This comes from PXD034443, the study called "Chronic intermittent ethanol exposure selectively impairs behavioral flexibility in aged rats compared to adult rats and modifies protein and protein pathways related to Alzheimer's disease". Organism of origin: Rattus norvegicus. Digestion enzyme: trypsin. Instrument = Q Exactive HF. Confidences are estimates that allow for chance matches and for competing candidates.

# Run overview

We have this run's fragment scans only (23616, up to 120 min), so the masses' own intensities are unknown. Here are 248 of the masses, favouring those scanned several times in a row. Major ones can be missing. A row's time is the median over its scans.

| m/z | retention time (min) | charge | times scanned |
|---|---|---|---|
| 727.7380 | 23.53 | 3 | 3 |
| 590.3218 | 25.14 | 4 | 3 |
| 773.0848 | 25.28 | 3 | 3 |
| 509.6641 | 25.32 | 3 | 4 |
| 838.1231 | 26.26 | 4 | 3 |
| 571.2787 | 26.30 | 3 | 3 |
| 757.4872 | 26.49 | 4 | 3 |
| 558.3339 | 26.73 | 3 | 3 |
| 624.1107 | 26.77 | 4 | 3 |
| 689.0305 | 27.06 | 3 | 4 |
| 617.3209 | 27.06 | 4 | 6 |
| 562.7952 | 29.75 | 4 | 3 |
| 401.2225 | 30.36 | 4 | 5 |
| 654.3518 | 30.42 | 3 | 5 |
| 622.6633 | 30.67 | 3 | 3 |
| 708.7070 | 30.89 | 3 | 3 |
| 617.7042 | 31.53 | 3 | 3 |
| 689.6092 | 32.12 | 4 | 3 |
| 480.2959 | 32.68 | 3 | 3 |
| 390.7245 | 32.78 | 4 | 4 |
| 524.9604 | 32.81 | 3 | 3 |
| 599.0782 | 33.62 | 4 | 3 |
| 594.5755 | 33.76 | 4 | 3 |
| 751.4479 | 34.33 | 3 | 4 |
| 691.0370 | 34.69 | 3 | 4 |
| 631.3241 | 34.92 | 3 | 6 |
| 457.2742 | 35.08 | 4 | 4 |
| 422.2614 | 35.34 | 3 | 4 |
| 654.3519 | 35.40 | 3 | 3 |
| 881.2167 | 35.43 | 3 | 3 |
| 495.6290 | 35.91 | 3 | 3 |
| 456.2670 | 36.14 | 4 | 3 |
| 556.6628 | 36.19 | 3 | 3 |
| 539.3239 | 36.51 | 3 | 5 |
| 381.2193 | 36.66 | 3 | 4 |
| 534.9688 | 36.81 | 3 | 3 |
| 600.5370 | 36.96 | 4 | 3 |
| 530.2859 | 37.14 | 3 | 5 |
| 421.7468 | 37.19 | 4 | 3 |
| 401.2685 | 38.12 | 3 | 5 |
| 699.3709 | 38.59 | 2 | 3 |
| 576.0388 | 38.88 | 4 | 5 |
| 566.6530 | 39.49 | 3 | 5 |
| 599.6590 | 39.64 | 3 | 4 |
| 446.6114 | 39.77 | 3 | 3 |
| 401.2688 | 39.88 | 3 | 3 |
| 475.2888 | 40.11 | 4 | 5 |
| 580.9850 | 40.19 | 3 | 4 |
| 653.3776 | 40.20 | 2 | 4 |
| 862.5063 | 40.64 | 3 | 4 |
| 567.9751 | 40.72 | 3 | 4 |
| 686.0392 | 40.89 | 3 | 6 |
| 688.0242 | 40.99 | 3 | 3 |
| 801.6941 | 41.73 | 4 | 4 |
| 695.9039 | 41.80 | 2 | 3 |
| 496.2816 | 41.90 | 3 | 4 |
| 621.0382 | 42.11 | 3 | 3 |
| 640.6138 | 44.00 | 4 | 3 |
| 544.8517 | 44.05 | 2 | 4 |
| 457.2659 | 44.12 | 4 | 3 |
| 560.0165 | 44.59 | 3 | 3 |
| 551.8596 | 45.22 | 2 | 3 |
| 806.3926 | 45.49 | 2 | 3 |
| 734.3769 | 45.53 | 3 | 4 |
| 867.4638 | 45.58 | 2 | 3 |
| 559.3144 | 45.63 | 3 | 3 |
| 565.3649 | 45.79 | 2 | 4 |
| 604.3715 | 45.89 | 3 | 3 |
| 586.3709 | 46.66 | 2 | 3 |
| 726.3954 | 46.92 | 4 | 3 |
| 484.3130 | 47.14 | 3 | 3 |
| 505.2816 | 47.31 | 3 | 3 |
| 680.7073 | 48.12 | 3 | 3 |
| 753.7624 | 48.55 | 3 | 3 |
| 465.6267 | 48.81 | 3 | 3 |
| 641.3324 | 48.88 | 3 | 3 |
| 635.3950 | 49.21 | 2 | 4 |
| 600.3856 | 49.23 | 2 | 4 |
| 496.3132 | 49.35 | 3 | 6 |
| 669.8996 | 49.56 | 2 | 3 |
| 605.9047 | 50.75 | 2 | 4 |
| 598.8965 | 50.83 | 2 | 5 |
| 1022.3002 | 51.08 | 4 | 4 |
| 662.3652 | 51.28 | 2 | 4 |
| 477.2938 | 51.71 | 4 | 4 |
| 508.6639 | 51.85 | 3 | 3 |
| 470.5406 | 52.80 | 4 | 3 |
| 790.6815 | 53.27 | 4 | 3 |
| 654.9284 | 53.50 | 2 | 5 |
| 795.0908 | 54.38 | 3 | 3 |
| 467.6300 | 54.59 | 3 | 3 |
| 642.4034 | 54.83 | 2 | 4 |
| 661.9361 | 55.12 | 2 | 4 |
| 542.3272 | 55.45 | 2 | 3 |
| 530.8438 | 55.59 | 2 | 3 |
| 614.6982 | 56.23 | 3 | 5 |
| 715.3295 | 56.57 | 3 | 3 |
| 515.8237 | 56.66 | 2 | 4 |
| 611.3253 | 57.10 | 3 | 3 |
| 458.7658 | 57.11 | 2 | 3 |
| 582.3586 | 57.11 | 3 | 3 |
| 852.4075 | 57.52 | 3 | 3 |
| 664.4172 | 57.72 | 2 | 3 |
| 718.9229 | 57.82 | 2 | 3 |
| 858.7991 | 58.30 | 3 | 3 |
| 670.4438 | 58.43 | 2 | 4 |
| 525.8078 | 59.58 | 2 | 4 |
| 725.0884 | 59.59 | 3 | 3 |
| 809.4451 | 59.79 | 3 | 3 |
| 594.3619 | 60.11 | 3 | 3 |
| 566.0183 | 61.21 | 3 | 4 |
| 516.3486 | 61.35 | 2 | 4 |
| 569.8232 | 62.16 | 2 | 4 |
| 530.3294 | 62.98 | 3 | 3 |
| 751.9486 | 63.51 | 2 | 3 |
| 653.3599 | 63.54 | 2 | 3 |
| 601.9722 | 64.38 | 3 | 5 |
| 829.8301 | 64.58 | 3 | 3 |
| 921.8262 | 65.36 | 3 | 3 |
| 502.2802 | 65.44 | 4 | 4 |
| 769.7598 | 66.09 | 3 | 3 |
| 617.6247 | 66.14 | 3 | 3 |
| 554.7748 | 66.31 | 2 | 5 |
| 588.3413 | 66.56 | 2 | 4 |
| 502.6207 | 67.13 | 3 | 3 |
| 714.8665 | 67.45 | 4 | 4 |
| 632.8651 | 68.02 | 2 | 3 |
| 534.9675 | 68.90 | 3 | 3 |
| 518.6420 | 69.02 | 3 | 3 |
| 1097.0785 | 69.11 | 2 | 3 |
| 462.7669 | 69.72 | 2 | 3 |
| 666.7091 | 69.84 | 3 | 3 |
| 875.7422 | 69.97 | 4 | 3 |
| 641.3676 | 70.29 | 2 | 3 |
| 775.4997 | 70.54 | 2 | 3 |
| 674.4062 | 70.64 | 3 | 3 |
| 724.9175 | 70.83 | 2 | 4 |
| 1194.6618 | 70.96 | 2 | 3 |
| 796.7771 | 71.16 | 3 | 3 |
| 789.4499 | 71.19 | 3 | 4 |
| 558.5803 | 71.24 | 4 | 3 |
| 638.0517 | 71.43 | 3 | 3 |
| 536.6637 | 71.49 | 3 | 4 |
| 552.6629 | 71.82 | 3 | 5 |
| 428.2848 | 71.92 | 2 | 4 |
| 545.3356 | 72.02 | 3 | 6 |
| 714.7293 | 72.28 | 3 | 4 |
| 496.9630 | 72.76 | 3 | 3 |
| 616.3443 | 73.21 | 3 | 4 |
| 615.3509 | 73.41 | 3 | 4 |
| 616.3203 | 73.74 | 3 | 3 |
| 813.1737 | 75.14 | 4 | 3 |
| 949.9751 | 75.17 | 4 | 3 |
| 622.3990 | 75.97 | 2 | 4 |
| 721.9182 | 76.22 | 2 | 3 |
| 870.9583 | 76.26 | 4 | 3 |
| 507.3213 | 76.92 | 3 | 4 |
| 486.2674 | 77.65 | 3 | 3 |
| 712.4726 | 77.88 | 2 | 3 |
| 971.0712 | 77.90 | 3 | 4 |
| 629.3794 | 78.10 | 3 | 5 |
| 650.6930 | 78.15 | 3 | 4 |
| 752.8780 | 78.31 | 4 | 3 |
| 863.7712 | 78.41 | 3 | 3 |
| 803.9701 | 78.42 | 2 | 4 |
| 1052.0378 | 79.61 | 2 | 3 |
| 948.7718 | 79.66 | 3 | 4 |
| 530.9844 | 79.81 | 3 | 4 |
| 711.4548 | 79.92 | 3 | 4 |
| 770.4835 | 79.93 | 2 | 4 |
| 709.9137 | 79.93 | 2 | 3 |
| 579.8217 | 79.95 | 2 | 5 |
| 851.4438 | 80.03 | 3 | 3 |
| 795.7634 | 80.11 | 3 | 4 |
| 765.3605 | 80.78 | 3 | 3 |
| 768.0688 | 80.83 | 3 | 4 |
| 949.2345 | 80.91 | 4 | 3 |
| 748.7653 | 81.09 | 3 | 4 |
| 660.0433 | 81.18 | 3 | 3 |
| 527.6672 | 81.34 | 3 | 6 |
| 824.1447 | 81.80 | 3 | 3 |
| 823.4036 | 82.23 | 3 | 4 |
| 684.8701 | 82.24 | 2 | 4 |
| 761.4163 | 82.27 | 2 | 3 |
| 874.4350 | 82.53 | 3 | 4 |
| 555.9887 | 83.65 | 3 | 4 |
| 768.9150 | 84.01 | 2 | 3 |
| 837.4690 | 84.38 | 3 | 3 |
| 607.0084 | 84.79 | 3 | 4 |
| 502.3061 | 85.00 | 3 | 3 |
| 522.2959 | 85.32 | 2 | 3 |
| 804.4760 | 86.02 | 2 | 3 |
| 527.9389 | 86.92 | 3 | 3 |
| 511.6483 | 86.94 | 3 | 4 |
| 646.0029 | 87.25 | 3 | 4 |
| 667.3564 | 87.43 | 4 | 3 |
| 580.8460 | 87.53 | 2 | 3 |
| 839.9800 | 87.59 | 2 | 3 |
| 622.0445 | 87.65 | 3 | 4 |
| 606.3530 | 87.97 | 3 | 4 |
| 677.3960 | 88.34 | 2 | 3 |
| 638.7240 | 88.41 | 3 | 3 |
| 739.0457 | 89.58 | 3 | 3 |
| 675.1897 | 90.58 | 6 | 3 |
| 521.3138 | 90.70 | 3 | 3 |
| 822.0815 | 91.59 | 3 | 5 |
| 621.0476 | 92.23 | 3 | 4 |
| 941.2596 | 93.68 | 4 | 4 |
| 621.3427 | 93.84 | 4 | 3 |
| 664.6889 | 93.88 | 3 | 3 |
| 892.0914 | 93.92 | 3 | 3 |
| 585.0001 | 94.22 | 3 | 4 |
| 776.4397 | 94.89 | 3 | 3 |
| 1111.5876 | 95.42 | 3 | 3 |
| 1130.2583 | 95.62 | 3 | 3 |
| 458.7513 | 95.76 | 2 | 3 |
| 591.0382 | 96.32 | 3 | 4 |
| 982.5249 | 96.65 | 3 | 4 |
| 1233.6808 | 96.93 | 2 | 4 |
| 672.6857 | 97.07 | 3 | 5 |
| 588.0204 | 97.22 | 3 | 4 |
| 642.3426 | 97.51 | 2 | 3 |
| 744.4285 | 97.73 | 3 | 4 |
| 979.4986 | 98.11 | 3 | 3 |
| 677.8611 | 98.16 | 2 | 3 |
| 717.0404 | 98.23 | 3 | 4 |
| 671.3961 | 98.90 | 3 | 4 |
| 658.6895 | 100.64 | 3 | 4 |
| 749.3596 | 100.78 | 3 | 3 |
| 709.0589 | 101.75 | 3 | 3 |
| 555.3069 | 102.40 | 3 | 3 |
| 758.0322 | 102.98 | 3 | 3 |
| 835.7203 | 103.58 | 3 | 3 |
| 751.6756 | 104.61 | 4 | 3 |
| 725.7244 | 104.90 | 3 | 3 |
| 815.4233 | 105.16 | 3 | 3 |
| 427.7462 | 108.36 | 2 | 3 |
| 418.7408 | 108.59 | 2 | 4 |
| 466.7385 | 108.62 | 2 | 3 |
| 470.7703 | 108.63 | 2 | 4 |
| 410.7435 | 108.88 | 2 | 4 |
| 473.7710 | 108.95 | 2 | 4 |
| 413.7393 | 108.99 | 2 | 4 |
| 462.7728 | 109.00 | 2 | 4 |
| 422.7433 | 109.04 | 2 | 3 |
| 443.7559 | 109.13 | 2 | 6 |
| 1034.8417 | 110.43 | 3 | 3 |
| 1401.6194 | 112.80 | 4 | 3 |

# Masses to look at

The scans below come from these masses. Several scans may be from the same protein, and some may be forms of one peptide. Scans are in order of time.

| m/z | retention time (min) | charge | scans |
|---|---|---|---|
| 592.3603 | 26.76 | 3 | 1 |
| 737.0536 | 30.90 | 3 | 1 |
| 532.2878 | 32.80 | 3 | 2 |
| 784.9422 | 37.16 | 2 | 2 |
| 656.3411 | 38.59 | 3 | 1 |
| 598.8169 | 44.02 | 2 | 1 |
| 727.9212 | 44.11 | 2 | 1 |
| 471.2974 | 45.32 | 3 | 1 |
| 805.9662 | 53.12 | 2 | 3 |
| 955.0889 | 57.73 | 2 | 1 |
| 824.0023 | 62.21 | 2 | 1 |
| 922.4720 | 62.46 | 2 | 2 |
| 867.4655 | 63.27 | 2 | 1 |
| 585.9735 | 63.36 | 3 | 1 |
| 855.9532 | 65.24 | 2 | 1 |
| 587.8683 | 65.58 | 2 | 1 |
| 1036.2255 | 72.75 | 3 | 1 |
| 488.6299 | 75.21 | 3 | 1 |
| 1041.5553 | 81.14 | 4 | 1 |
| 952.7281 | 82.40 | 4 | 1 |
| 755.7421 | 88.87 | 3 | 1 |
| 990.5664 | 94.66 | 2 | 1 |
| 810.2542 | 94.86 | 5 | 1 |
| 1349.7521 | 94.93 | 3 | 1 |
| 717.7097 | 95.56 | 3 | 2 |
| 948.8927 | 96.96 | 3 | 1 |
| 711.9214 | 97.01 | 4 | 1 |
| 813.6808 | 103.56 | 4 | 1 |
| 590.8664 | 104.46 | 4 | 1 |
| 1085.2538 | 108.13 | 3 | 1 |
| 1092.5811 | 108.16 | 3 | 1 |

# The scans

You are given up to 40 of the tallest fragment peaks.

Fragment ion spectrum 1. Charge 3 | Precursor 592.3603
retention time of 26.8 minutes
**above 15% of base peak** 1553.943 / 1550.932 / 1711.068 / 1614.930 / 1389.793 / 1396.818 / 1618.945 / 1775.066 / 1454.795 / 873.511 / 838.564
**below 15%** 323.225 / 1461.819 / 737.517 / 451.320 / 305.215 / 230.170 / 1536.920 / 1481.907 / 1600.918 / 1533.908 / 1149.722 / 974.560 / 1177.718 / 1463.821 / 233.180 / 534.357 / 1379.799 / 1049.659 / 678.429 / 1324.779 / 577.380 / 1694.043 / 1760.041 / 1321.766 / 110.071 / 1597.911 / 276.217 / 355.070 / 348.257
Peak annotations: y1+ (451.320); b1+ (737.517); b2+ (838.564); b4+ (1049.659); b5+ (1177.718); y2-CH4SO+ (534.357); y5-CH4SO+ (873.511); y6-CH4SO+ (974.560); a5+ (1149.722); precursor+ (1775.066); tag ion (305.215)
Possible peptides: {"(tmtpro)-K(tmtpro)TPNQM(ox)K(tmtpro)": "very likely, 90%"}

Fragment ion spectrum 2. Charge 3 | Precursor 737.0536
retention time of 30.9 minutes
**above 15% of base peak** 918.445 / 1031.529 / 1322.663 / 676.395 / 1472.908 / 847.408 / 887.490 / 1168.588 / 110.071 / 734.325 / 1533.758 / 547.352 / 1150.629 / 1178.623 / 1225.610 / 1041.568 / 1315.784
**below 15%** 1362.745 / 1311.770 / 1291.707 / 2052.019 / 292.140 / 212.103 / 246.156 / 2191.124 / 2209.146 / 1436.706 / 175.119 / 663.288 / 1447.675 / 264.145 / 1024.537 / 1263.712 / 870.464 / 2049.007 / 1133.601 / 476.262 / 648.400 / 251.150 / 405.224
Peak annotations: y1+ (175.119); y2+ (246.156); y5+ (663.288); y6+ (734.325); y7+ (847.408); y8+ (918.445); y9+ (1031.529); y10+ (1168.588); y11+ (1225.610); y12+ (1322.663); y13+ (1436.706); y14+ (1533.758); b2+ (547.352); b3+ (676.395); b5+ (887.490); b7+ (1041.568); b8+ (1178.623); b9+ (1291.707); b10+ (1362.745); b5-NH3+ (870.464); b7-NH3+ (1024.537); a3+ (648.400); a8+ (1150.629); a9+ (1263.712); precursor+ (2209.146); int(PN) (212.103); int(HL) (251.150); int(PGH) (292.140); int(PGHL) (405.224); int(PGHLA) (476.262); H immonium (110.071)
Possible peptides: {"NK(tmtpro)EPNPGHLAIAQC(cam)EAR": "near certain, 99%"}

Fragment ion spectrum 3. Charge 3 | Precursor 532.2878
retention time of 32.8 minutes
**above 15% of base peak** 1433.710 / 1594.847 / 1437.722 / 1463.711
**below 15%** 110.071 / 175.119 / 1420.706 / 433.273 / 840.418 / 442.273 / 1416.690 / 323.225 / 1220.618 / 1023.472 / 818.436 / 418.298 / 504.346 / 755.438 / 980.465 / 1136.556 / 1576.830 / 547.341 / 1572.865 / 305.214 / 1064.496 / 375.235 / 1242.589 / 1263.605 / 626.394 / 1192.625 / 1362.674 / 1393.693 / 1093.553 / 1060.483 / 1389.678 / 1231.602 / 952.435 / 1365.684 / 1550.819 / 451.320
Peak annotations: y1+ (175.119); y3+ (375.235); y7+ (818.436); b1+ (442.273); b3+ (626.394); b8+ (1220.618); y8-NH3+ (952.435); y9-NH3+ (1023.472); y10-NH3+ (1136.556); a8+ (1192.625); precursor+ (1594.847); H immonium (110.071); tag ion (305.214)
Possible peptides: {"(tmtpro)-HIAEVSQEVTR with a sodium ion in place of a proton (+21.982 Da) (unlocalised)": "toss-up, 40%"}

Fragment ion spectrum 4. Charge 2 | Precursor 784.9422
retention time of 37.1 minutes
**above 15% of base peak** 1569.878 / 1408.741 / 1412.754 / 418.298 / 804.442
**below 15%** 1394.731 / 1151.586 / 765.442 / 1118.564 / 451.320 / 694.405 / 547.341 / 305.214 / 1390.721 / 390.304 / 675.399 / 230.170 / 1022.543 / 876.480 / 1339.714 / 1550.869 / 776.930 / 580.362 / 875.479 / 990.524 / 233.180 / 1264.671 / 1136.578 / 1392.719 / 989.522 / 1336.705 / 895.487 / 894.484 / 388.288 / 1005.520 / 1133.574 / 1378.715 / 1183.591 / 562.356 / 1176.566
Peak annotations: y1+ (451.320); y2+ (580.362); y3+ (694.405); y4+ (765.442); y5+ (894.484); y6+ (1022.543); y7+ (1151.586); b1+ (418.298); b2+ (547.341); b3+ (675.399); b4+ (804.442); b5+ (875.479); b6+ (989.522); b7+ (1118.564); y2-H2O+ (562.356); y5-H2O+ (876.480); y6-NH3+ (1005.520); y7-H2O+ (1133.574); a1+ (390.304); tag ion (305.214); y5+ iso1 (895.487)
Possible peptides: {"(tmtpro)-IEQEANEK(tmtpro)": "near certain, 99%"}

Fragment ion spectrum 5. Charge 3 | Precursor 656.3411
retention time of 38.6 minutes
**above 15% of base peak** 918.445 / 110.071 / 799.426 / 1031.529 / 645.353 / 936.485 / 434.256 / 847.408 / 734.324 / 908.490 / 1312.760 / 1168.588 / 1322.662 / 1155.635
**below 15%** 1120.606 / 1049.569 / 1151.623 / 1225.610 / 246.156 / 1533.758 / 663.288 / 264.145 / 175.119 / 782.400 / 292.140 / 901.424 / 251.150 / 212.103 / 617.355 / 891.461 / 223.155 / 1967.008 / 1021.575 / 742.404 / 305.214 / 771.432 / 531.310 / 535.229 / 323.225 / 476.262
Compared with scan 2, this peptide measures about 242.14 Da lighter. Recurring here: that scan's y6+, y7+, y8+, y9+, y10+, y11+, y12+ and y14+. Shifted by that mass: scan 2's b3+ to 434.256 (b1+ here), b5+ to 645.353 (b3+ here), b7+ to 799.426 (b5+ here), b8+ to 936.485 (b6+ here), b9+ to 1049.569 (b7+ here).
Peak annotations: y1+ (175.119); y2+ (246.156); y4+ (535.229); y5+ (663.288); y6+ (734.324); y7+ (847.408); y8+ (918.445); y9+ (1031.529); y10+ (1168.588); y11+ (1225.610); y12+ (1322.662); y14+ (1533.758); b1+ (434.256); b2+ (531.310); b3+ (645.353); b4+ (742.404); b5+ (799.426); b6+ (936.485); b7+ (1049.569); b8+ (1120.606); y8-NH3+ (901.424); b5-NH3+ (782.400); a5+ (771.432); a6+ (908.490); a7+ (1021.575); precursor+ (1967.008); int(PN) (212.103); int(HL-CO) (223.155); int(HL) (251.150); int(PGH) (292.140); int(PGHLA) (476.262); H immonium (110.071); tag ion (305.214)
Possible peptides: {"(tmtpro)-EPNPGHLAIAQC(cam)EAR": "near certain, 99%"}

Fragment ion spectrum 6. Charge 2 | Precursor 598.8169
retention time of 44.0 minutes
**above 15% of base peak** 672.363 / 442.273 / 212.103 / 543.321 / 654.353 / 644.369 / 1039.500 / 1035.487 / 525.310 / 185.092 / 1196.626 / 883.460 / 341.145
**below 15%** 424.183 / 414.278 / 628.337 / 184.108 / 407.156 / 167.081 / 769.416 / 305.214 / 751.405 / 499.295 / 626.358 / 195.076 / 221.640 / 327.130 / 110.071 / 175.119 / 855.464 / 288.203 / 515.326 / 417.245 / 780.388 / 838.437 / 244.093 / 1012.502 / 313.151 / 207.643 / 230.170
Peak annotations: y1+ (175.119); y2+ (288.203); y3+ (417.245); b4+ (780.388); precursor+ (1196.626); tag ion (305.214)
Possible peptides: {"(tmtpro)-SLC(cam)DELR": "likely, 75%", "(tmtpro)-C(cam)DSLELR": "long shot, 15%"}

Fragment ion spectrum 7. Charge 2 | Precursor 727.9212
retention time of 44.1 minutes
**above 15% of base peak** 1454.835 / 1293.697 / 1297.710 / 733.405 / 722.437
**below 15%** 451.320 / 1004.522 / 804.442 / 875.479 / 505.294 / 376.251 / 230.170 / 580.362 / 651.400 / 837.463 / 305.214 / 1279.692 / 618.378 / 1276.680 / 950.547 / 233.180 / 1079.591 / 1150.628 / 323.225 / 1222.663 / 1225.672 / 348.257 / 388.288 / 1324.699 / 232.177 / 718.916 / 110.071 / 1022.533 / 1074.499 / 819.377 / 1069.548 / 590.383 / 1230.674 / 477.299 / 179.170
Peak annotations: y1+ (451.320); y2+ (580.362); y3+ (651.400); y4+ (722.437); y5+ (837.463); y6+ (950.547); y7+ (1079.591); b1+ (376.251); b2+ (505.294); b3+ (618.378); b4+ (733.405); b5+ (804.442); b6+ (875.479); b7+ (1004.522); a1+ (348.257); a2+ (477.299); a3+ (590.383); precursor-H2O++ (718.916); precursor+ (1454.835); tag ion (305.214)
Possible peptides: {"(tmtpro)-AELDAAEK(tmtpro)": "near certain, 99%"}

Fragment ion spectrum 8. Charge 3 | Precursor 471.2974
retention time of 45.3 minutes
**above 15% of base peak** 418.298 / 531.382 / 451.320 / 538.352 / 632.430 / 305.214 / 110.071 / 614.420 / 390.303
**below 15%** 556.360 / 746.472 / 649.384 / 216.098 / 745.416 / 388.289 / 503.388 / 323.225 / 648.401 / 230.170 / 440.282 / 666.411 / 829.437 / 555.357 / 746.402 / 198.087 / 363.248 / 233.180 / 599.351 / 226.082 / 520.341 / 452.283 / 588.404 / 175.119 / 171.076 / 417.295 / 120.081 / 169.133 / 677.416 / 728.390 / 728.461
Peak annotations: y1+ (451.320); y2+ (538.352); y3+ (666.411); b1+ (418.298); b2+ (531.382); b3+ (632.430); b4+ (746.472); y2-H2O+ (520.341); y3-H2O+ (648.401); y3-NH3+ (649.384); b3-H2O+ (614.420); b4-H2O+ (728.461); a1+ (390.303); a2+ (503.388); int(TN-H2O) (198.087); int(TN) (216.098); tag ion (305.214)
Possible peptides: {"(tmtpro)-LITNQSK(tmtpro)": "near certain, 99%"}

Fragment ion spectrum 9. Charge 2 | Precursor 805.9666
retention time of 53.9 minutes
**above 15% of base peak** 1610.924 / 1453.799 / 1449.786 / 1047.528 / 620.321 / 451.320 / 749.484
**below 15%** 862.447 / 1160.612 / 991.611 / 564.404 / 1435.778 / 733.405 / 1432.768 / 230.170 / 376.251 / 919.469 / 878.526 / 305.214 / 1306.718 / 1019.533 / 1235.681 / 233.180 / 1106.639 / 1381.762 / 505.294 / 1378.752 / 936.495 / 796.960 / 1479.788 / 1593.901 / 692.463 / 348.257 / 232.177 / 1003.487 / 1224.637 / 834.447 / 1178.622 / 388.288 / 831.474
Peak annotations: y1+ (451.320); y2+ (564.404); y3+ (692.463); y4+ (749.484); y5+ (878.526); y6+ (991.611); y7+ (1106.639); y8+ (1235.681); b1+ (376.251); b2+ (505.294); b3+ (620.321); b4+ (733.405); b5+ (862.447); b6+ (919.469); b7+ (1047.528); b8+ (1160.612); a1+ (348.257); a7+ (1019.533); precursor-H2O++ (796.960); precursor+ (1610.924); tag ion (305.214)
Possible peptides: {"(tmtpro)-AEDLEGQIK(tmtpro)": "near certain, 99%"}

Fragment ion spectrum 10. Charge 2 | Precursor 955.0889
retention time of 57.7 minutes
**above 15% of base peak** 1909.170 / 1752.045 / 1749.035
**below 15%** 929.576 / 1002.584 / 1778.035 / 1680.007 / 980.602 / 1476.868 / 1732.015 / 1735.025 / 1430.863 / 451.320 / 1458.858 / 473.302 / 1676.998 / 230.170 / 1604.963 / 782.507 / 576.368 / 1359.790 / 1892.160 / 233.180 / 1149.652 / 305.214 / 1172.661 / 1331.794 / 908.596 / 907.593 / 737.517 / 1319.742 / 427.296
Peak annotations: y1+ (451.320); y5+ (907.593); y7+ (1172.661); b1+ (737.517); b3+ (1002.584); b4+ (1149.652); b6+ (1359.790); b7+ (1458.858); a6+ (1331.794); a7+ (1430.863); precursor+ (1909.170); tag ion (305.214); y5+ iso1 (908.596)
Possible peptides: {"(tmtpro)-K(tmtpro)QDFPLVK(tmtpro) with a sodium ion in place of a proton (+21.982 Da); the site is not settled": "toss-up, 40%"}

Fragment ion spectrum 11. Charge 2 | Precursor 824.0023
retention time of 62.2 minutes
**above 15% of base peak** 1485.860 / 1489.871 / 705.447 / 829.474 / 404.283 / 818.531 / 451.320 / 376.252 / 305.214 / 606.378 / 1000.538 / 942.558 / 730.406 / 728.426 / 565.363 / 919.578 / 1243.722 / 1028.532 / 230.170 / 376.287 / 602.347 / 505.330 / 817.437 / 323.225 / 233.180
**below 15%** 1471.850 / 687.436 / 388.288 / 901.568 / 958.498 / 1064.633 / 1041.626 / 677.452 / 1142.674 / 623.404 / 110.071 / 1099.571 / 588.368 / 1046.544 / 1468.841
Peak annotations: y1+ (451.320); y2+ (565.363); y3+ (728.426); y4+ (829.474); y5+ (942.558); y6+ (1041.626); y7+ (1142.674); y8+ (1243.722); b1+ (404.283); b2+ (505.330); b3+ (606.378); b4+ (705.447); b5+ (818.531); b6+ (919.578); b3-H2O+ (588.368); b4-H2O+ (687.436); b6-H2O+ (901.568); b7-H2O+ (1064.633); a1+ (376.287); a4+ (677.452); tag ion (305.214)
Possible peptides: {"(tmtpro)-VTTVITYNK(tmtpro)": "near certain, 99%"}

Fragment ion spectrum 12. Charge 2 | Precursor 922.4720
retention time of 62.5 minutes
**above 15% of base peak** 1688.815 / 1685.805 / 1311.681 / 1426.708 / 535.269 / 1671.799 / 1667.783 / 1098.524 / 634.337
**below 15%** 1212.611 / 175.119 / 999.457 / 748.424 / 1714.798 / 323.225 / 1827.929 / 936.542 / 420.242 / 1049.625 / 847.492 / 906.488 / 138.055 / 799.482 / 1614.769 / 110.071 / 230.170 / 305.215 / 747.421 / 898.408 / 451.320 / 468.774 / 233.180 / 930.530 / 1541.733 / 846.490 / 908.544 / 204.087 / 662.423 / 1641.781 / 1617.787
Peak annotations: y1+ (175.119); b1+ (420.242); b2+ (535.269); b3+ (634.337); b4+ (747.421); b5+ (846.490); tag ion (305.215)
Possible peptides: {"(tmtpro)-DDVIVTASNFSSER": "very likely, 90%"}

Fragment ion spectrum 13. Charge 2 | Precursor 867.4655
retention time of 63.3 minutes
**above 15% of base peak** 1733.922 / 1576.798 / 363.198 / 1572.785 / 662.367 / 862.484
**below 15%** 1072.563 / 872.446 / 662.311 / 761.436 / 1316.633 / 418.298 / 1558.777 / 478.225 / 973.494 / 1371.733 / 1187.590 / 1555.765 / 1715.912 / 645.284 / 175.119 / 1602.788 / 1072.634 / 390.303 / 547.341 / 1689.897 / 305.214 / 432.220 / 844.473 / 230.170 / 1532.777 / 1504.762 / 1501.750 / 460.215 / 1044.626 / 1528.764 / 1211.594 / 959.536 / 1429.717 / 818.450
Peak annotations: y1+ (175.119); y3+ (363.198); y4+ (478.225); y6+ (662.311); y8+ (872.446); y9+ (973.494); y10+ (1072.563); y11+ (1187.590); y12+ (1316.633); b1+ (418.298); b2+ (547.341); b3+ (662.367); b4+ (761.436); b5+ (862.484); b6+ (959.536); b10+ (1371.733); y4-H2O+ (460.215); y6-NH3+ (645.284); b5-H2O+ (844.473); a1+ (390.303); precursor+ (1733.922); tag ion (305.214)
Possible peptides: {"(tmtpro)-IEDVTPIPSDSTR": "near certain, 99%"}

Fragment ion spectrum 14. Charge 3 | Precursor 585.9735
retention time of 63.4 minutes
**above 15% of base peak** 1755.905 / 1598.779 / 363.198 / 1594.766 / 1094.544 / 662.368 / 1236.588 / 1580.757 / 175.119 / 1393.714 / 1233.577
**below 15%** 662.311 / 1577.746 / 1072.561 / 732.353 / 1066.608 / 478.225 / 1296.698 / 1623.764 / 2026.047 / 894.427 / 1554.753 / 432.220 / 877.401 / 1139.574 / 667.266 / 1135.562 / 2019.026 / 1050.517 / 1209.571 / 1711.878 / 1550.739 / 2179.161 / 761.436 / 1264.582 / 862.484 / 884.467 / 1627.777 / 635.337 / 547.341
Peak annotations: none made
Possible peptides: unknown

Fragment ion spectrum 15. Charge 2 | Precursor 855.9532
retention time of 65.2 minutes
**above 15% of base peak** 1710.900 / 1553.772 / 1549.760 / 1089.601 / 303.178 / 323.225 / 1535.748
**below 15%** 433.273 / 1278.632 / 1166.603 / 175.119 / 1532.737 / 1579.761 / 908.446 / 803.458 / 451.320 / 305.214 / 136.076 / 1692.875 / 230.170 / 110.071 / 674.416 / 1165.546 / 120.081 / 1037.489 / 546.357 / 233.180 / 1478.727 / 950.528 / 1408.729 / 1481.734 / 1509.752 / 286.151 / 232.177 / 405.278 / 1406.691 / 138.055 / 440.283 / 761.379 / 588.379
Peak annotations: y1+ (175.119); y2+ (303.178); y6+ (761.379); y7+ (908.446); y8+ (1037.489); y9+ (1165.546); y10+ (1278.632); b1+ (433.273); b2+ (546.357); b3+ (674.416); b4+ (803.458); b5+ (950.528); b7+ (1166.603); b9+ (1408.729); y2-NH3+ (286.151); a1+ (405.278); precursor+ (1710.900); F immonium (120.081); tag ion (305.214)
Possible peptides: {"(tmtpro)-QLQEFTDLEQR": "near certain, 99%"}

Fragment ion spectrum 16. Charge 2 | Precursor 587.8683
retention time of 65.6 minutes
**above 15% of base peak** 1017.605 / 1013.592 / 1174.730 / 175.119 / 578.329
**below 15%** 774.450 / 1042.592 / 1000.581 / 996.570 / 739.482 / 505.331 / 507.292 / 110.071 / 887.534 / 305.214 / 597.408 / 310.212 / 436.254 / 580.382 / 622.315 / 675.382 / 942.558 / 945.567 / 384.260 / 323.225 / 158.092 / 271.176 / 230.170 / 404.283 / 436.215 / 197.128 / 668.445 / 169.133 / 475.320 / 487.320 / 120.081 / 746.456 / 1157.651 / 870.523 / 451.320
Peak annotations: y1+ (175.119); y5+ (597.408); y6+ (668.445); y7+ (739.482); b1+ (436.254); b2+ (507.292); b3+ (578.329); b4+ (675.382); b5+ (774.450); b6+ (887.534); y1-NH3+ (158.092); y2-NH3+ (271.176); y3-NH3+ (384.260); y5-NH3+ (580.382); a5+ (746.456); precursor+ (1174.730); int(PVL) (310.212); tag ion (305.214)
Possible peptides: {"(tmtpro)-MAAPVLLR": "near certain, 99%"}

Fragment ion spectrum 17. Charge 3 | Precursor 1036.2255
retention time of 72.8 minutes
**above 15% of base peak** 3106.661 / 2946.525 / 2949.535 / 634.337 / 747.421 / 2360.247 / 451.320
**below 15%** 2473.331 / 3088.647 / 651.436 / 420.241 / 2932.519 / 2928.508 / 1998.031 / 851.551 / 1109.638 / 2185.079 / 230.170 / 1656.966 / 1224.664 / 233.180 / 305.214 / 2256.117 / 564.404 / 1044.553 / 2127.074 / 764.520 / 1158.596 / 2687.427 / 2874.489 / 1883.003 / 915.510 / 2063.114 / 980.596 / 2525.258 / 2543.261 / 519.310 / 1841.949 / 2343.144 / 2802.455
Peak annotations: y1+ (451.320); y2+ (564.404); y3+ (651.436); y4+ (764.520); y5+ (851.551); y6+ (980.596); y7+ (1109.638); y8+ (1224.664); y9+ (1656.966); y12+ (2063.114); y15+ (2360.247); y16+ (2473.331); y18+ (2687.427); b1+ (420.241); b2+ (519.310); b3+ (634.337); b4+ (747.421); b6+ (915.510); b7+ (1044.553); b8+ (1158.596); b11+ (1883.003); b12+ (1998.031); b13+ (2127.074); b14+ (2256.117); b15+ (2343.144); b17+ (2543.261); b17-H2O+ (2525.258); precursor+ (3106.661); tag ion (305.214)
Possible peptides: {"(tmtpro)-DVDLPAENYEK(tmtpro)DEESLSLK(tmtpro)": "near certain, 99%"}

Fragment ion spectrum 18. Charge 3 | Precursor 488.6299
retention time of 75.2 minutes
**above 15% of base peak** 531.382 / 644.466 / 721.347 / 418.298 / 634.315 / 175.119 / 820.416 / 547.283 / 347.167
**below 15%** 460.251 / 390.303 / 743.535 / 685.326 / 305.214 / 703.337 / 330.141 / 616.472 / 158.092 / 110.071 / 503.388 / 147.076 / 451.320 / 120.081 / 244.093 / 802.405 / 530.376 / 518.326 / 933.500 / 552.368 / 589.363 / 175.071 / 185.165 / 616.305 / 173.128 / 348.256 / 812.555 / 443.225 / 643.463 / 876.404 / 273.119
Peak annotations: y1+ (175.119); y3+ (347.167); y4+ (460.251); y5+ (547.283); y6+ (634.315); y7+ (721.347); y8+ (820.416); y9+ (933.500); b1+ (418.298); b2+ (531.382); b3+ (644.466); b4+ (743.535); y1-NH3+ (158.092); y2-NH3+ (273.119); y3-NH3+ (330.141); y4-NH3+ (443.225); y6-H2O+ (616.305); y7-H2O+ (703.337); y8-H2O+ (802.405); b5-H2O+ (812.555); a1+ (390.303); a2+ (503.388); a3+ (616.472); int(SS-CO) (147.076); int(SS) (175.071); tag ion (305.214)
Possible peptides: {"(tmtpro)-IILVSSSLGDR": "near certain, 99%"}

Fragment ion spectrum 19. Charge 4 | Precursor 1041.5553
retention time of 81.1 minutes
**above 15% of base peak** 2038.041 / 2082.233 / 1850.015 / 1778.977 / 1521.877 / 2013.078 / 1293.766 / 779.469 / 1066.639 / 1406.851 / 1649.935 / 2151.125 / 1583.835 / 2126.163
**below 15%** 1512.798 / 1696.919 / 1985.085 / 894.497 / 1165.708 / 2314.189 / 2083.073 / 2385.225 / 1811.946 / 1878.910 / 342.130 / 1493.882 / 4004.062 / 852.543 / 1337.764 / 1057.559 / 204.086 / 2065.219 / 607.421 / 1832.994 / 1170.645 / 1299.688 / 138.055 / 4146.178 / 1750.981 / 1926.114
Peak annotations: y2+ (607.421); y4+ (779.469); y5+ (894.497); y6+ (1057.559); y7+ (1170.645); y8+ (1299.688); y11+ (1512.798); y12+ (1583.835); y13+ (1696.919); y14+ (1811.946); y16+ (2038.041); y17+ (2151.125); y18+ (2314.189); y19+ (2385.225); b2+ (852.543); b4+ (1066.639); b5+ (1165.708); b6+ (1293.766); b7+ (1406.851); b8+ (1521.877); b9+ (1649.935); b10+ (1778.977); b11+ (1850.015); b12+ (2013.078); b13+ (2126.163); b11-NH3+ (1832.994); a8+ (1493.882); a10+ (1750.981); a12+ (1985.085); int(PED) (342.130)
Possible peptides: {"(tmtpro)-K(tmtpro)DVDVQIDQEAYLPEDIAGGVEIYN(deam)GDRK(tmtpro)": "near certain, 99%"}

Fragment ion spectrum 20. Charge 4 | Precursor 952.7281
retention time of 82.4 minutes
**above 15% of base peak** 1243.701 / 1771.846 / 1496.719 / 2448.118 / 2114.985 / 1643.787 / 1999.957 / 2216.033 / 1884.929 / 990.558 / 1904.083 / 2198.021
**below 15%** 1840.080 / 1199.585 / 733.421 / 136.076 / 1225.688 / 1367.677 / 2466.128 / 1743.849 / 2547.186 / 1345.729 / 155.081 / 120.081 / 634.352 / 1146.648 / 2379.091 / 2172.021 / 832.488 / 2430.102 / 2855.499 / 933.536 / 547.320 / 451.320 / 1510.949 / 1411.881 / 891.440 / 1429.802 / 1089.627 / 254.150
Peak annotations: y5+ (547.320); y6+ (634.352); y7+ (733.421); y8+ (832.488); y9+ (933.536); y10+ (990.558); y11+ (1089.627); y12+ (1146.648); y13+ (1243.701); y15+ (1429.802); b7+ (1199.585); b9+ (1367.677); b10+ (1496.719); b11+ (1643.787); b12+ (1771.846); b13+ (1884.929); b14+ (1999.957); b15+ (2114.985); b16+ (2216.033); b17+ (2379.091); b18+ (2466.128); y13-H2O+ (1225.688); b16-H2O+ (2198.021); b18-H2O+ (2448.118); b19-H2O+ (2547.186); a12+ (1743.849); int(PG) (155.081); int(VPG) (254.150); F immonium (120.081); Y immonium (136.076)
Possible peptides: {"(tmtpro)-TSYREEEPAEFQIDDTYSVPGVGTVVSGTTLR": "near certain, 99%"}

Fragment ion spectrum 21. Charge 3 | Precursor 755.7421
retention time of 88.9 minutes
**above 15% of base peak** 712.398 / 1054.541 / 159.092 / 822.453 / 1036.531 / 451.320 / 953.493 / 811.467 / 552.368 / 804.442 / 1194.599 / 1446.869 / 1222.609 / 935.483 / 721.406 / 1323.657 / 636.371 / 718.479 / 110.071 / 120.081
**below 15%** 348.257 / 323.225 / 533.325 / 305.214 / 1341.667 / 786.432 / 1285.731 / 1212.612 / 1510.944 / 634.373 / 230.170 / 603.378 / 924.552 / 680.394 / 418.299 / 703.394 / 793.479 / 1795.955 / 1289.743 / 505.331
Peak annotations: y1+ (451.320); y2+ (552.368); y3+ (712.398); y4+ (811.467); y5+ (924.552); b1+ (418.299); b2+ (533.325); b3+ (634.373); b4+ (721.406); b5+ (822.453); b6+ (953.493); b7+ (1054.541); b9+ (1341.667); b4-H2O+ (703.394); b5-H2O+ (804.442); b6-H2O+ (935.483); b7-H2O+ (1036.531); b8-H2O+ (1222.609); b9-H2O+ (1323.657); a2+ (505.331); W immonium (159.092); tag ion (305.214)
Possible peptides: {"(tmtpro)-LDTSTMTWTLVC(cam)TK(tmtpro)": "near certain, 99%"}

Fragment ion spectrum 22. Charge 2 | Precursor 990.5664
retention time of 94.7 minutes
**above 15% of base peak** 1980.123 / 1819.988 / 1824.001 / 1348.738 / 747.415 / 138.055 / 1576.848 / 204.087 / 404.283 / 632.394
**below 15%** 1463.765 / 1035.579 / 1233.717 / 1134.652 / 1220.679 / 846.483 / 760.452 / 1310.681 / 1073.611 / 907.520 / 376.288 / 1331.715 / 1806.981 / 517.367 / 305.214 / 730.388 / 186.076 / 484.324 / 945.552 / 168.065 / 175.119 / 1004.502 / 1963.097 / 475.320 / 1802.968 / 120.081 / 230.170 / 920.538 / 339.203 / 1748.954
Peak annotations: y1+ (175.119); y6+ (747.415); y7+ (846.483); y8+ (945.552); y9+ (1073.611); y10+ (1220.679); y11+ (1348.738); y12+ (1463.765); y13+ (1576.848); b1+ (404.283); b2+ (517.367); b3+ (632.394); b4+ (760.452); b5+ (907.520); b6+ (1035.579); b7+ (1134.652); b8+ (1233.717); y6-NH3+ (730.388); y11-NH3+ (1331.715); a1+ (376.288); precursor+ (1980.123); int(PLQ) (339.203); F immonium (120.081); tag ion (305.214)
Possible peptides: {"(tmtpro)-VLDQFQVVPLQFSR": "near certain, 99%"}

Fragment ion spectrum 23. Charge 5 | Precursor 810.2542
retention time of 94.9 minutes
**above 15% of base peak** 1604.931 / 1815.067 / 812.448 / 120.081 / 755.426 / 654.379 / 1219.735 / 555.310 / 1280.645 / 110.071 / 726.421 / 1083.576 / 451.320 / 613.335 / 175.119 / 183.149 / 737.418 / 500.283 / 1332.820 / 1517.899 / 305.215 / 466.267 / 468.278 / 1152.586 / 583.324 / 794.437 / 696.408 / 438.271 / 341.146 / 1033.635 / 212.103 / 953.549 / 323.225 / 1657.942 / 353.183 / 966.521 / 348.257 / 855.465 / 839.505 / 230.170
Peak annotations: y1+ (175.119); y4+ (500.283); y6+ (1033.635); y8+ (1219.735); y9+ (1332.820); y11+ (1517.899); y12+ (1604.931); y14+ (1815.067); b1+ (468.278); b2+ (555.310); b3+ (654.379); b4+ (755.426); b5+ (812.448); b7+ (966.521); b9+ (1152.586); b10+ (1280.645); b4-H2O+ (737.418); b5-H2O+ (794.437); int(NP) (212.103); int(DQP) (341.146); int(PPTG) (353.183); int(IINP) (438.271); int(PPTGI) (466.267); int(PPTGIF) (613.335); F immonium (120.081); tag ion (305.215)
Possible peptides: {"(tmtpro)-YSVTGPGADQPPTGIFIINPISGQLSVTK(tmtpro)PLDR": "near certain, 99%"}

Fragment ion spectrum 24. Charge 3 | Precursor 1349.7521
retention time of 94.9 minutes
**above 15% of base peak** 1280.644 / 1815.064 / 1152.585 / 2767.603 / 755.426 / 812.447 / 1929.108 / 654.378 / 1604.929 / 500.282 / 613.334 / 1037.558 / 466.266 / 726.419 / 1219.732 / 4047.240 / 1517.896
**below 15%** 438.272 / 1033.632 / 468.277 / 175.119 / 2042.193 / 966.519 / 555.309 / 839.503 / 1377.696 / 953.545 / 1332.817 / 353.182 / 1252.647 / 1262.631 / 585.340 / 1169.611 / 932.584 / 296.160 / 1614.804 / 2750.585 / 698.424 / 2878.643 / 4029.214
The same neutral mass as scan 23, in a different charge state and at about the same time. Recurring here: that scan's y1+, y4+, y6+, y8+, y9+, y11+, y12+ and y14+.
Peak annotations: y1+ (175.119); y4+ (500.282); y5+ (932.584); y6+ (1033.632); y8+ (1219.732); y9+ (1332.817); y11+ (1517.896); y12+ (1604.929); y14+ (1815.064); y15+ (1929.108); y16+ (2042.193); y23+ (2767.603); b1+ (468.277); b2+ (555.309); b3+ (654.378); b4+ (755.426); b5+ (812.447); b7+ (966.519); b8+ (1037.558); b9+ (1152.585); b10+ (1280.644); b11+ (1377.696); y23-NH3+ (2750.585); y24-NH3+ (2878.643); b10-H2O+ (1262.631); b14-H2O+ (1614.804); a10+ (1252.647); precursor+ (4047.240); int(PPT) (296.160); int(PPTG) (353.182); int(IINP) (438.272); int(PPTGI) (466.266); int(PPTGIF) (613.334)
Possible peptides: {"(tmtpro)-YSVTGPGADQPPTGIFIINPISGQLSVTK(tmtpro)PLDR": "near certain, 99%"}

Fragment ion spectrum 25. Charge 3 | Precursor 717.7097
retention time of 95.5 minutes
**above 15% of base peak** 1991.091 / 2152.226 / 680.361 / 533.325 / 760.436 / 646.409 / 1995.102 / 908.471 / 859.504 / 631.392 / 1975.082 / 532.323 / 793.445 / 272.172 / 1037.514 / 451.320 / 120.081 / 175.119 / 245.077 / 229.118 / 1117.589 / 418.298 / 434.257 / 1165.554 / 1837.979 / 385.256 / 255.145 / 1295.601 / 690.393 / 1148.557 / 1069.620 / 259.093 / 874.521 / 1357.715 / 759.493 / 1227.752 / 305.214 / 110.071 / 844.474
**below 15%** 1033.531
Peak annotations: y1+ (175.119); y5+ (690.393); y8+ (1033.531); y9+ (1148.557); b1+ (434.257); b2+ (533.325); b3+ (646.409); b4+ (759.493); b5+ (874.521); tag ion (305.214)
Possible peptides: {"(tmtpro)-EVLLDEDDDLW(diox)IALR": "very likely, 85%"}

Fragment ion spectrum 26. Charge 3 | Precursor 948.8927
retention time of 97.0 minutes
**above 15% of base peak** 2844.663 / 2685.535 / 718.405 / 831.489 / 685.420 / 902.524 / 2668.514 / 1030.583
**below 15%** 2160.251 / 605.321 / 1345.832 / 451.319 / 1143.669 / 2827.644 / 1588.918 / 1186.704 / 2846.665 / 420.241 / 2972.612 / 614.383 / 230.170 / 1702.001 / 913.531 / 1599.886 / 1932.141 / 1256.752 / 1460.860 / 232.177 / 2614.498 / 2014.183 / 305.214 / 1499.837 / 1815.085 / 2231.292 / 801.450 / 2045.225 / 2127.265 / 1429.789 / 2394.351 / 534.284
Peak annotations: y1+ (451.319); y2+ (614.383); y3+ (685.420); y5+ (913.531); y6+ (1345.832); y7+ (1460.860); y8+ (1588.918); y9+ (1702.001); y10+ (1815.085); y12+ (2014.183); y13+ (2127.265); b1+ (420.241); b2+ (534.284); b3+ (605.321); b4+ (718.405); b5+ (831.489); b6+ (902.524); b7+ (1030.583); b8+ (1143.669); b9+ (1256.752); b11+ (1499.837); b12+ (1932.141); b13+ (2045.225); b14+ (2160.251); b15+ (2231.292); b16+ (2394.351); precursor+ (2844.663); tag ion (305.214)
Possible peptides: {"(tmtpro)-DNALLAQLIQDK(tmtpro)LDAYK(tmtpro)": "near certain, 99%"}

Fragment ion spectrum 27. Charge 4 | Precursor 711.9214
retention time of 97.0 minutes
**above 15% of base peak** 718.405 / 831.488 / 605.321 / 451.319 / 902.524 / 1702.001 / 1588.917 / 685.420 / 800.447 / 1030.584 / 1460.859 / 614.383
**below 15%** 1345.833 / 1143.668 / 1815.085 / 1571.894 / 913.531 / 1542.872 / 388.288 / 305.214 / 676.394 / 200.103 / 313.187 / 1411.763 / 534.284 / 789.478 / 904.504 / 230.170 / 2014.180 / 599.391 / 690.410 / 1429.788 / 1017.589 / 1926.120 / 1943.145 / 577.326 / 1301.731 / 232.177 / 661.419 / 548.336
Same neutral mass as scan 26, at another charge and at about the same time. The peaks in common include that scan's y3+, y5+, y6+, y7+, y8+, y9+, y10+ and y12+.
Peak annotations: y1+ (451.319); y2+ (614.383); y3+ (685.420); y4+ (800.447); y5+ (913.531); y6+ (1345.833); y7+ (1460.859); y8+ (1588.917); y9+ (1702.001); y10+ (1815.085); y11+ (1943.145); y12+ (2014.180); b2+ (534.284); b3+ (605.321); b4+ (718.405); b5+ (831.488); b6+ (902.524); b7+ (1030.584); b8+ (1143.668); y8-NH3+ (1571.894); y11-NH3+ (1926.120); a3+ (577.326); a4+ (690.410); int(AQ) (200.103); int(LAQ) (313.187); int(DK(tmtpro)) (548.336); int(DK(tmtpro)L) (661.419); int(QDK(tmtpro)) (676.394); int(IQDK(tmtpro)) (789.478); tag ion (305.214)
Possible peptides: {"(tmtpro)-DNALLAQLIQDK(tmtpro)LDAYK(tmtpro)": "near certain, 99%"}

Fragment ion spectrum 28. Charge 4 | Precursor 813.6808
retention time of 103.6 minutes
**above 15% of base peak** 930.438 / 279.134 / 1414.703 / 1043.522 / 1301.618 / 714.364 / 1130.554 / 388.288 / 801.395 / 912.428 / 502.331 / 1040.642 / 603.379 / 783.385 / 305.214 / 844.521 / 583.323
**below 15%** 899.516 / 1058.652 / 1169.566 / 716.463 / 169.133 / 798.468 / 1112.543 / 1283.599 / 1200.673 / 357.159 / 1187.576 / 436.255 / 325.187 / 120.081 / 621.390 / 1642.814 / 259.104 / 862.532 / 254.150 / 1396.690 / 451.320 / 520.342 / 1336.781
Peak annotations: y2+ (279.134); y4+ (798.468); y5+ (899.516); y10+ (1336.781); b1+ (436.255); b2+ (583.323); b3+ (714.364); b4+ (801.395); b5+ (930.438); b6+ (1043.522); b7+ (1130.554); b8+ (1187.576); b9+ (1301.618); b10+ (1414.703); b12+ (1642.814); b4-H2O+ (783.385); b5-H2O+ (912.428); b7-H2O+ (1112.543); b8-H2O+ (1169.566); b9-H2O+ (1283.599); b10-H2O+ (1396.690); int(PVG) (254.150); int(SGN) (259.104); int(PVGA) (325.187); int(C(cam)PV) (357.159); int(SK(tmtpro)-H2O) (502.331); int(SK(tmtpro)) (520.342); int(TSK(tmtpro)-H2O) (603.379); int(TSK(tmtpro)) (621.390); F immonium (120.081); tag ion (305.214)
Possible peptides: {"(tmtpro)-MFMSELSGNIIDIC(cam)PVGALTSK(tmtpro)PY": "near certain, 99%"}

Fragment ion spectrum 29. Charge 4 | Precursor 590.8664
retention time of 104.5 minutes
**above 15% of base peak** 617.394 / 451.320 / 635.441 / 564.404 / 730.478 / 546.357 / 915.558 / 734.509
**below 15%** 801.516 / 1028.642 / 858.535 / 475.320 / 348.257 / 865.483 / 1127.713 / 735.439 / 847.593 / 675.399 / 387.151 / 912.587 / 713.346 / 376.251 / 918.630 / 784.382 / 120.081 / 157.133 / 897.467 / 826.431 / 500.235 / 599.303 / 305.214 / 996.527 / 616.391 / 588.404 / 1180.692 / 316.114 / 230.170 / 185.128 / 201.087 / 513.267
Peak annotations: y1+ (451.320); y2+ (564.404); y3+ (635.441); y4+ (734.509); y5+ (847.593); y6+ (918.630); b1+ (376.251); b2+ (475.320); b3+ (546.357); b4+ (617.394); b5+ (730.478); b6+ (801.516); b7+ (858.535); b8+ (915.558); b9+ (1028.642); b10+ (1127.713); a1+ (348.257); int(AI-CO) (157.133); int(AI) (185.128); int(AE) (201.087); int(DAE) (316.114); int(DAEA) (387.151); tag ion (305.214)
Possible peptides: {"(tmtpro)-AVAAIAGGLVDAEALVALK(tmtpro)": "near certain, 99%"}

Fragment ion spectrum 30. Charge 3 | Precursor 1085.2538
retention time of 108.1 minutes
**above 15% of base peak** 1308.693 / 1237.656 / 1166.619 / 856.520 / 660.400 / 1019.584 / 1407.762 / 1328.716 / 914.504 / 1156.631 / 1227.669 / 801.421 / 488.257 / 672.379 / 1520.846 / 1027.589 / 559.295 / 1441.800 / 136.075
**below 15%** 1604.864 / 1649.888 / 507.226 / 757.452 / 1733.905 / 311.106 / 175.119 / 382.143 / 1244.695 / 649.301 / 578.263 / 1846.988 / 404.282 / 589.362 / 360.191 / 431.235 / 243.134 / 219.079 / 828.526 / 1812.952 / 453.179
Peak annotations: y1+ (175.119); y4+ (431.235); y5+ (488.257); y6+ (559.295); y7+ (672.379); y8+ (801.421); y9+ (914.504); y10+ (1027.589); y11+ (1156.631); y12+ (1227.669); y13+ (1328.716); y14+ (1441.800); y15+ (1604.864); y16+ (1733.905); y17+ (1846.988); b1+ (404.282); b4+ (589.362); b5+ (660.400); b6+ (757.452); b7+ (856.520); b8+ (1019.584); b9+ (1166.619); b10+ (1237.656); b11+ (1308.693); b12+ (1407.762); b13+ (1520.846); b14+ (1649.888); b15+ (1812.952); b11-CH4SO+ (1244.695); a7+ (828.526); int(M(ox)A) (219.079); int(LE) (243.134); int(YM(ox)) (311.106); int(PVY) (360.191); int(YM(ox)A) (382.143); int(YM(ox)AA) (453.179); int(PVYM(ox)) (507.226); int(PVYM(ox)A) (578.263); int(PVYM(ox)AA) (649.301); Y immonium (136.075)
Possible peptides: {"(tmtpro)-VGAGAPVYM(ox)AAVLEYLTAEILELAGNAAR": "near certain, 99%"}

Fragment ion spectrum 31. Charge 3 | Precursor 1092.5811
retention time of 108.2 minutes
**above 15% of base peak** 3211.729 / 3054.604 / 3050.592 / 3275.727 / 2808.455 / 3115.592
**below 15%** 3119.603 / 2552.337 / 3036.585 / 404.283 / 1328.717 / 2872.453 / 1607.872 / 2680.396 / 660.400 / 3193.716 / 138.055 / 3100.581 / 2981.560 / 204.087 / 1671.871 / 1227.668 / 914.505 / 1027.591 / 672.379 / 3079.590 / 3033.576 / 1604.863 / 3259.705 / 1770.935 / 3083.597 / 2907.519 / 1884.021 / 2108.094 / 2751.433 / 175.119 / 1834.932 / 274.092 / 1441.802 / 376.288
Peak annotations: y1+ (175.119); y7+ (672.379); y9+ (914.505); y10+ (1027.591); y12+ (1227.668); y13+ (1328.717); y14+ (1441.802); y15+ (1604.863); y28+ (2872.453); b1+ (404.283); b5+ (660.400); b14+ (1671.871); b15+ (1834.932); y24-CH4SO+ (2552.337); y26-CH4SO+ (2680.396); y27-CH4SO+ (2751.433); y28-CH4SO+ (2808.455); b14-CH4SO+ (1607.872); b15-CH4SO+ (1770.935); b16-CH4SO+ (1884.021); b28-H2O+ (3083.597); a1+ (376.288); precursor+ (3275.727)
Possible peptides: {"(tmtpro)-VGAGAPVYM(ox)AAVLEYLTAEILELAGNAAR with a sodium ion in place of a proton (+21.982 Da) (unlocalised)": "long shot, 35%"}

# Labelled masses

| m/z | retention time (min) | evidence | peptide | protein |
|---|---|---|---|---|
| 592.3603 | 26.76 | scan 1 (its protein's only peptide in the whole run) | (tmtpro)-K(tmtpro)TPNQM(ox)K(tmtpro) | Srsf10 (rests on one peptide) |
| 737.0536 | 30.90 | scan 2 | NK(tmtpro)EPNPGHLAIAQC(cam)EAR | Sirt5 |
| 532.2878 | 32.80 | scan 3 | (tmtpro)-HIAEVSQEVTR with a sodium ion in place of a proton (+21.982 Da) (unlocalised) (only a guess) | Stxbp1, if the peptide is right |
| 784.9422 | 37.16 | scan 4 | (tmtpro)-IEQEANEK(tmtpro) | Atp6v1e1 |
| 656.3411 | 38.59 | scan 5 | (tmtpro)-EPNPGHLAIAQC(cam)EAR | Sirt5 |
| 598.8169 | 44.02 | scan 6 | (tmtpro)-SLC(cam)DELR (uncertain) | Map1s, if the peptide is right |
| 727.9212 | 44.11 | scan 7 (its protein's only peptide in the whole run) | (tmtpro)-AELDAAEK(tmtpro) | Asph (rests on one peptide) |
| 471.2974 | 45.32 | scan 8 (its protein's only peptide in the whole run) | (tmtpro)-LITNQSK(tmtpro) | Bltp3b (rests on one peptide) |
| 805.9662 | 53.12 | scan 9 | (tmtpro)-AEDLEGQIK(tmtpro) | Eea1 |
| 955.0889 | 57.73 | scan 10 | (tmtpro)-K(tmtpro)QDFPLVK(tmtpro) and a sodium ion in place of a proton (+21.982 Da), position not fixed by the fragments (only a guess) | Atp6v1e1, if the peptide is right |
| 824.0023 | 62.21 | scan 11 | (tmtpro)-VTTVITYNK(tmtpro) | Sorcs2 |
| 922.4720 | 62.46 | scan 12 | (tmtpro)-DDVIVTASNFSSER | Gtpbp1 |
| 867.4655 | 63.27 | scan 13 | (tmtpro)-IEDVTPIPSDSTR | Rps14 |
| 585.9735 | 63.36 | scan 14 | unknown | - |
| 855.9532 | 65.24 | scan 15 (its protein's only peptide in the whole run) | (tmtpro)-QLQEFTDLEQR | Ppp1r37 (rests on one peptide) |
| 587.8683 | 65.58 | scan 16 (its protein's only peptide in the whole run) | (tmtpro)-MAAPVLLR | Vkorc1l1 (rests on one peptide) |
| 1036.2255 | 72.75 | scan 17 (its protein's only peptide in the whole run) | (tmtpro)-DVDLPAENYEK(tmtpro)DEESLSLK(tmtpro) | Mpdz (rests on one peptide) |
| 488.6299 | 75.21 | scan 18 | (tmtpro)-IILVSSSLGDR | Sorcs2 |
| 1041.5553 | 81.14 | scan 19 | (tmtpro)-K(tmtpro)DVDVQIDQEAYLPEDIAGGVEIYN(deam)GDRK(tmtpro) | a variant or close relative of Atp6v1e1 |
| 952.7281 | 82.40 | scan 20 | (tmtpro)-TSYREEEPAEFQIDDTYSVPGVGTVVSGTTLR | Gtpbp1 |
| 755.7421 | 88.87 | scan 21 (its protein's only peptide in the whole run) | (tmtpro)-LDTSTMTWTLVC(cam)TK(tmtpro) | Klhdc3 (rests on one peptide) |
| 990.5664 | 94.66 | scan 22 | (tmtpro)-VLDQFQVVPLQFSR | Sorcs2 |
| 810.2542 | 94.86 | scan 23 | (tmtpro)-YSVTGPGADQPPTGIFIINPISGQLSVTK(tmtpro)PLDR | Cdh2 |
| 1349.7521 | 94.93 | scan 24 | (tmtpro)-YSVTGPGADQPPTGIFIINPISGQLSVTK(tmtpro)PLDR | Cdh2 |
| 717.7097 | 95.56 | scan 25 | (tmtpro)-EVLLDEDDDLW(diox)IALR | Stxbp1 |
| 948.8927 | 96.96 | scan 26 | (tmtpro)-DNALLAQLIQDK(tmtpro)LDAYK(tmtpro) | Stxbp1 |
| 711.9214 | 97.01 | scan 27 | (tmtpro)-DNALLAQLIQDK(tmtpro)LDAYK(tmtpro) | Stxbp1 |
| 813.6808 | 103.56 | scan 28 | (tmtpro)-MFMSELSGNIIDIC(cam)PVGALTSK(tmtpro)PY | Ndufs1 |
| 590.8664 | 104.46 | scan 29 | (tmtpro)-AVAAIAGGLVDAEALVALK(tmtpro) | Ndufs1 |
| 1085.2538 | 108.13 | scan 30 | (tmtpro)-VGAGAPVYM(ox)AAVLEYLTAEILELAGNAAR | H2ac18 |
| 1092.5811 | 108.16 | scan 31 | (tmtpro)-VGAGAPVYM(ox)AAVLEYLTAEILELAGNAAR and a sodium ion in place of a proton (+21.982 Da), position not fixed by the fragments (only a guess) | H2ac18, if the peptide is right |

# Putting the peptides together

- Scans 2 and 5: 2 peptides of NAD-dependent protein deacylase sirtuin-5, mitochondrial (Sirt5, Q68FX9). These scans cover residues 111-127 of its 310 residues.
- Scans 4 and 19: 2 peptides of V-type proton ATPase subunit E 1 (Atp6v1e1, Q6PCU2) or of its close relatives. Scan 10 may belong here too.
- Scans 11, 18 and 22: 3 peptides of Sortilin-related VPS10 domain containing receptor 2 (Sorcs2, D3ZW09). These scans cover residues 217-227, 470-478 and 960-973 of its 1164 residues.
- Scans 12 and 20: 2 peptides of GTP-binding protein 1 (Gtpbp1, D2XV59). These scans cover residues 345-358 and 387-418 of its 669 residues.
- Scans 25, 26 and 27: 2 peptides of Syntaxin-binding protein 1 (Stxbp1, P61765). These scans cover residues 197-213 and 278-292 of its 594 residues. Scan 3 may belong here too.
- Scans 28 and 29: 2 peptides of NADH-ubiquinone oxidoreductase 75 kDa subunit, mitochondrial (Ndufs1, Q66HF1). These scans cover residues 213-236 and 337-355 of its 727 residues.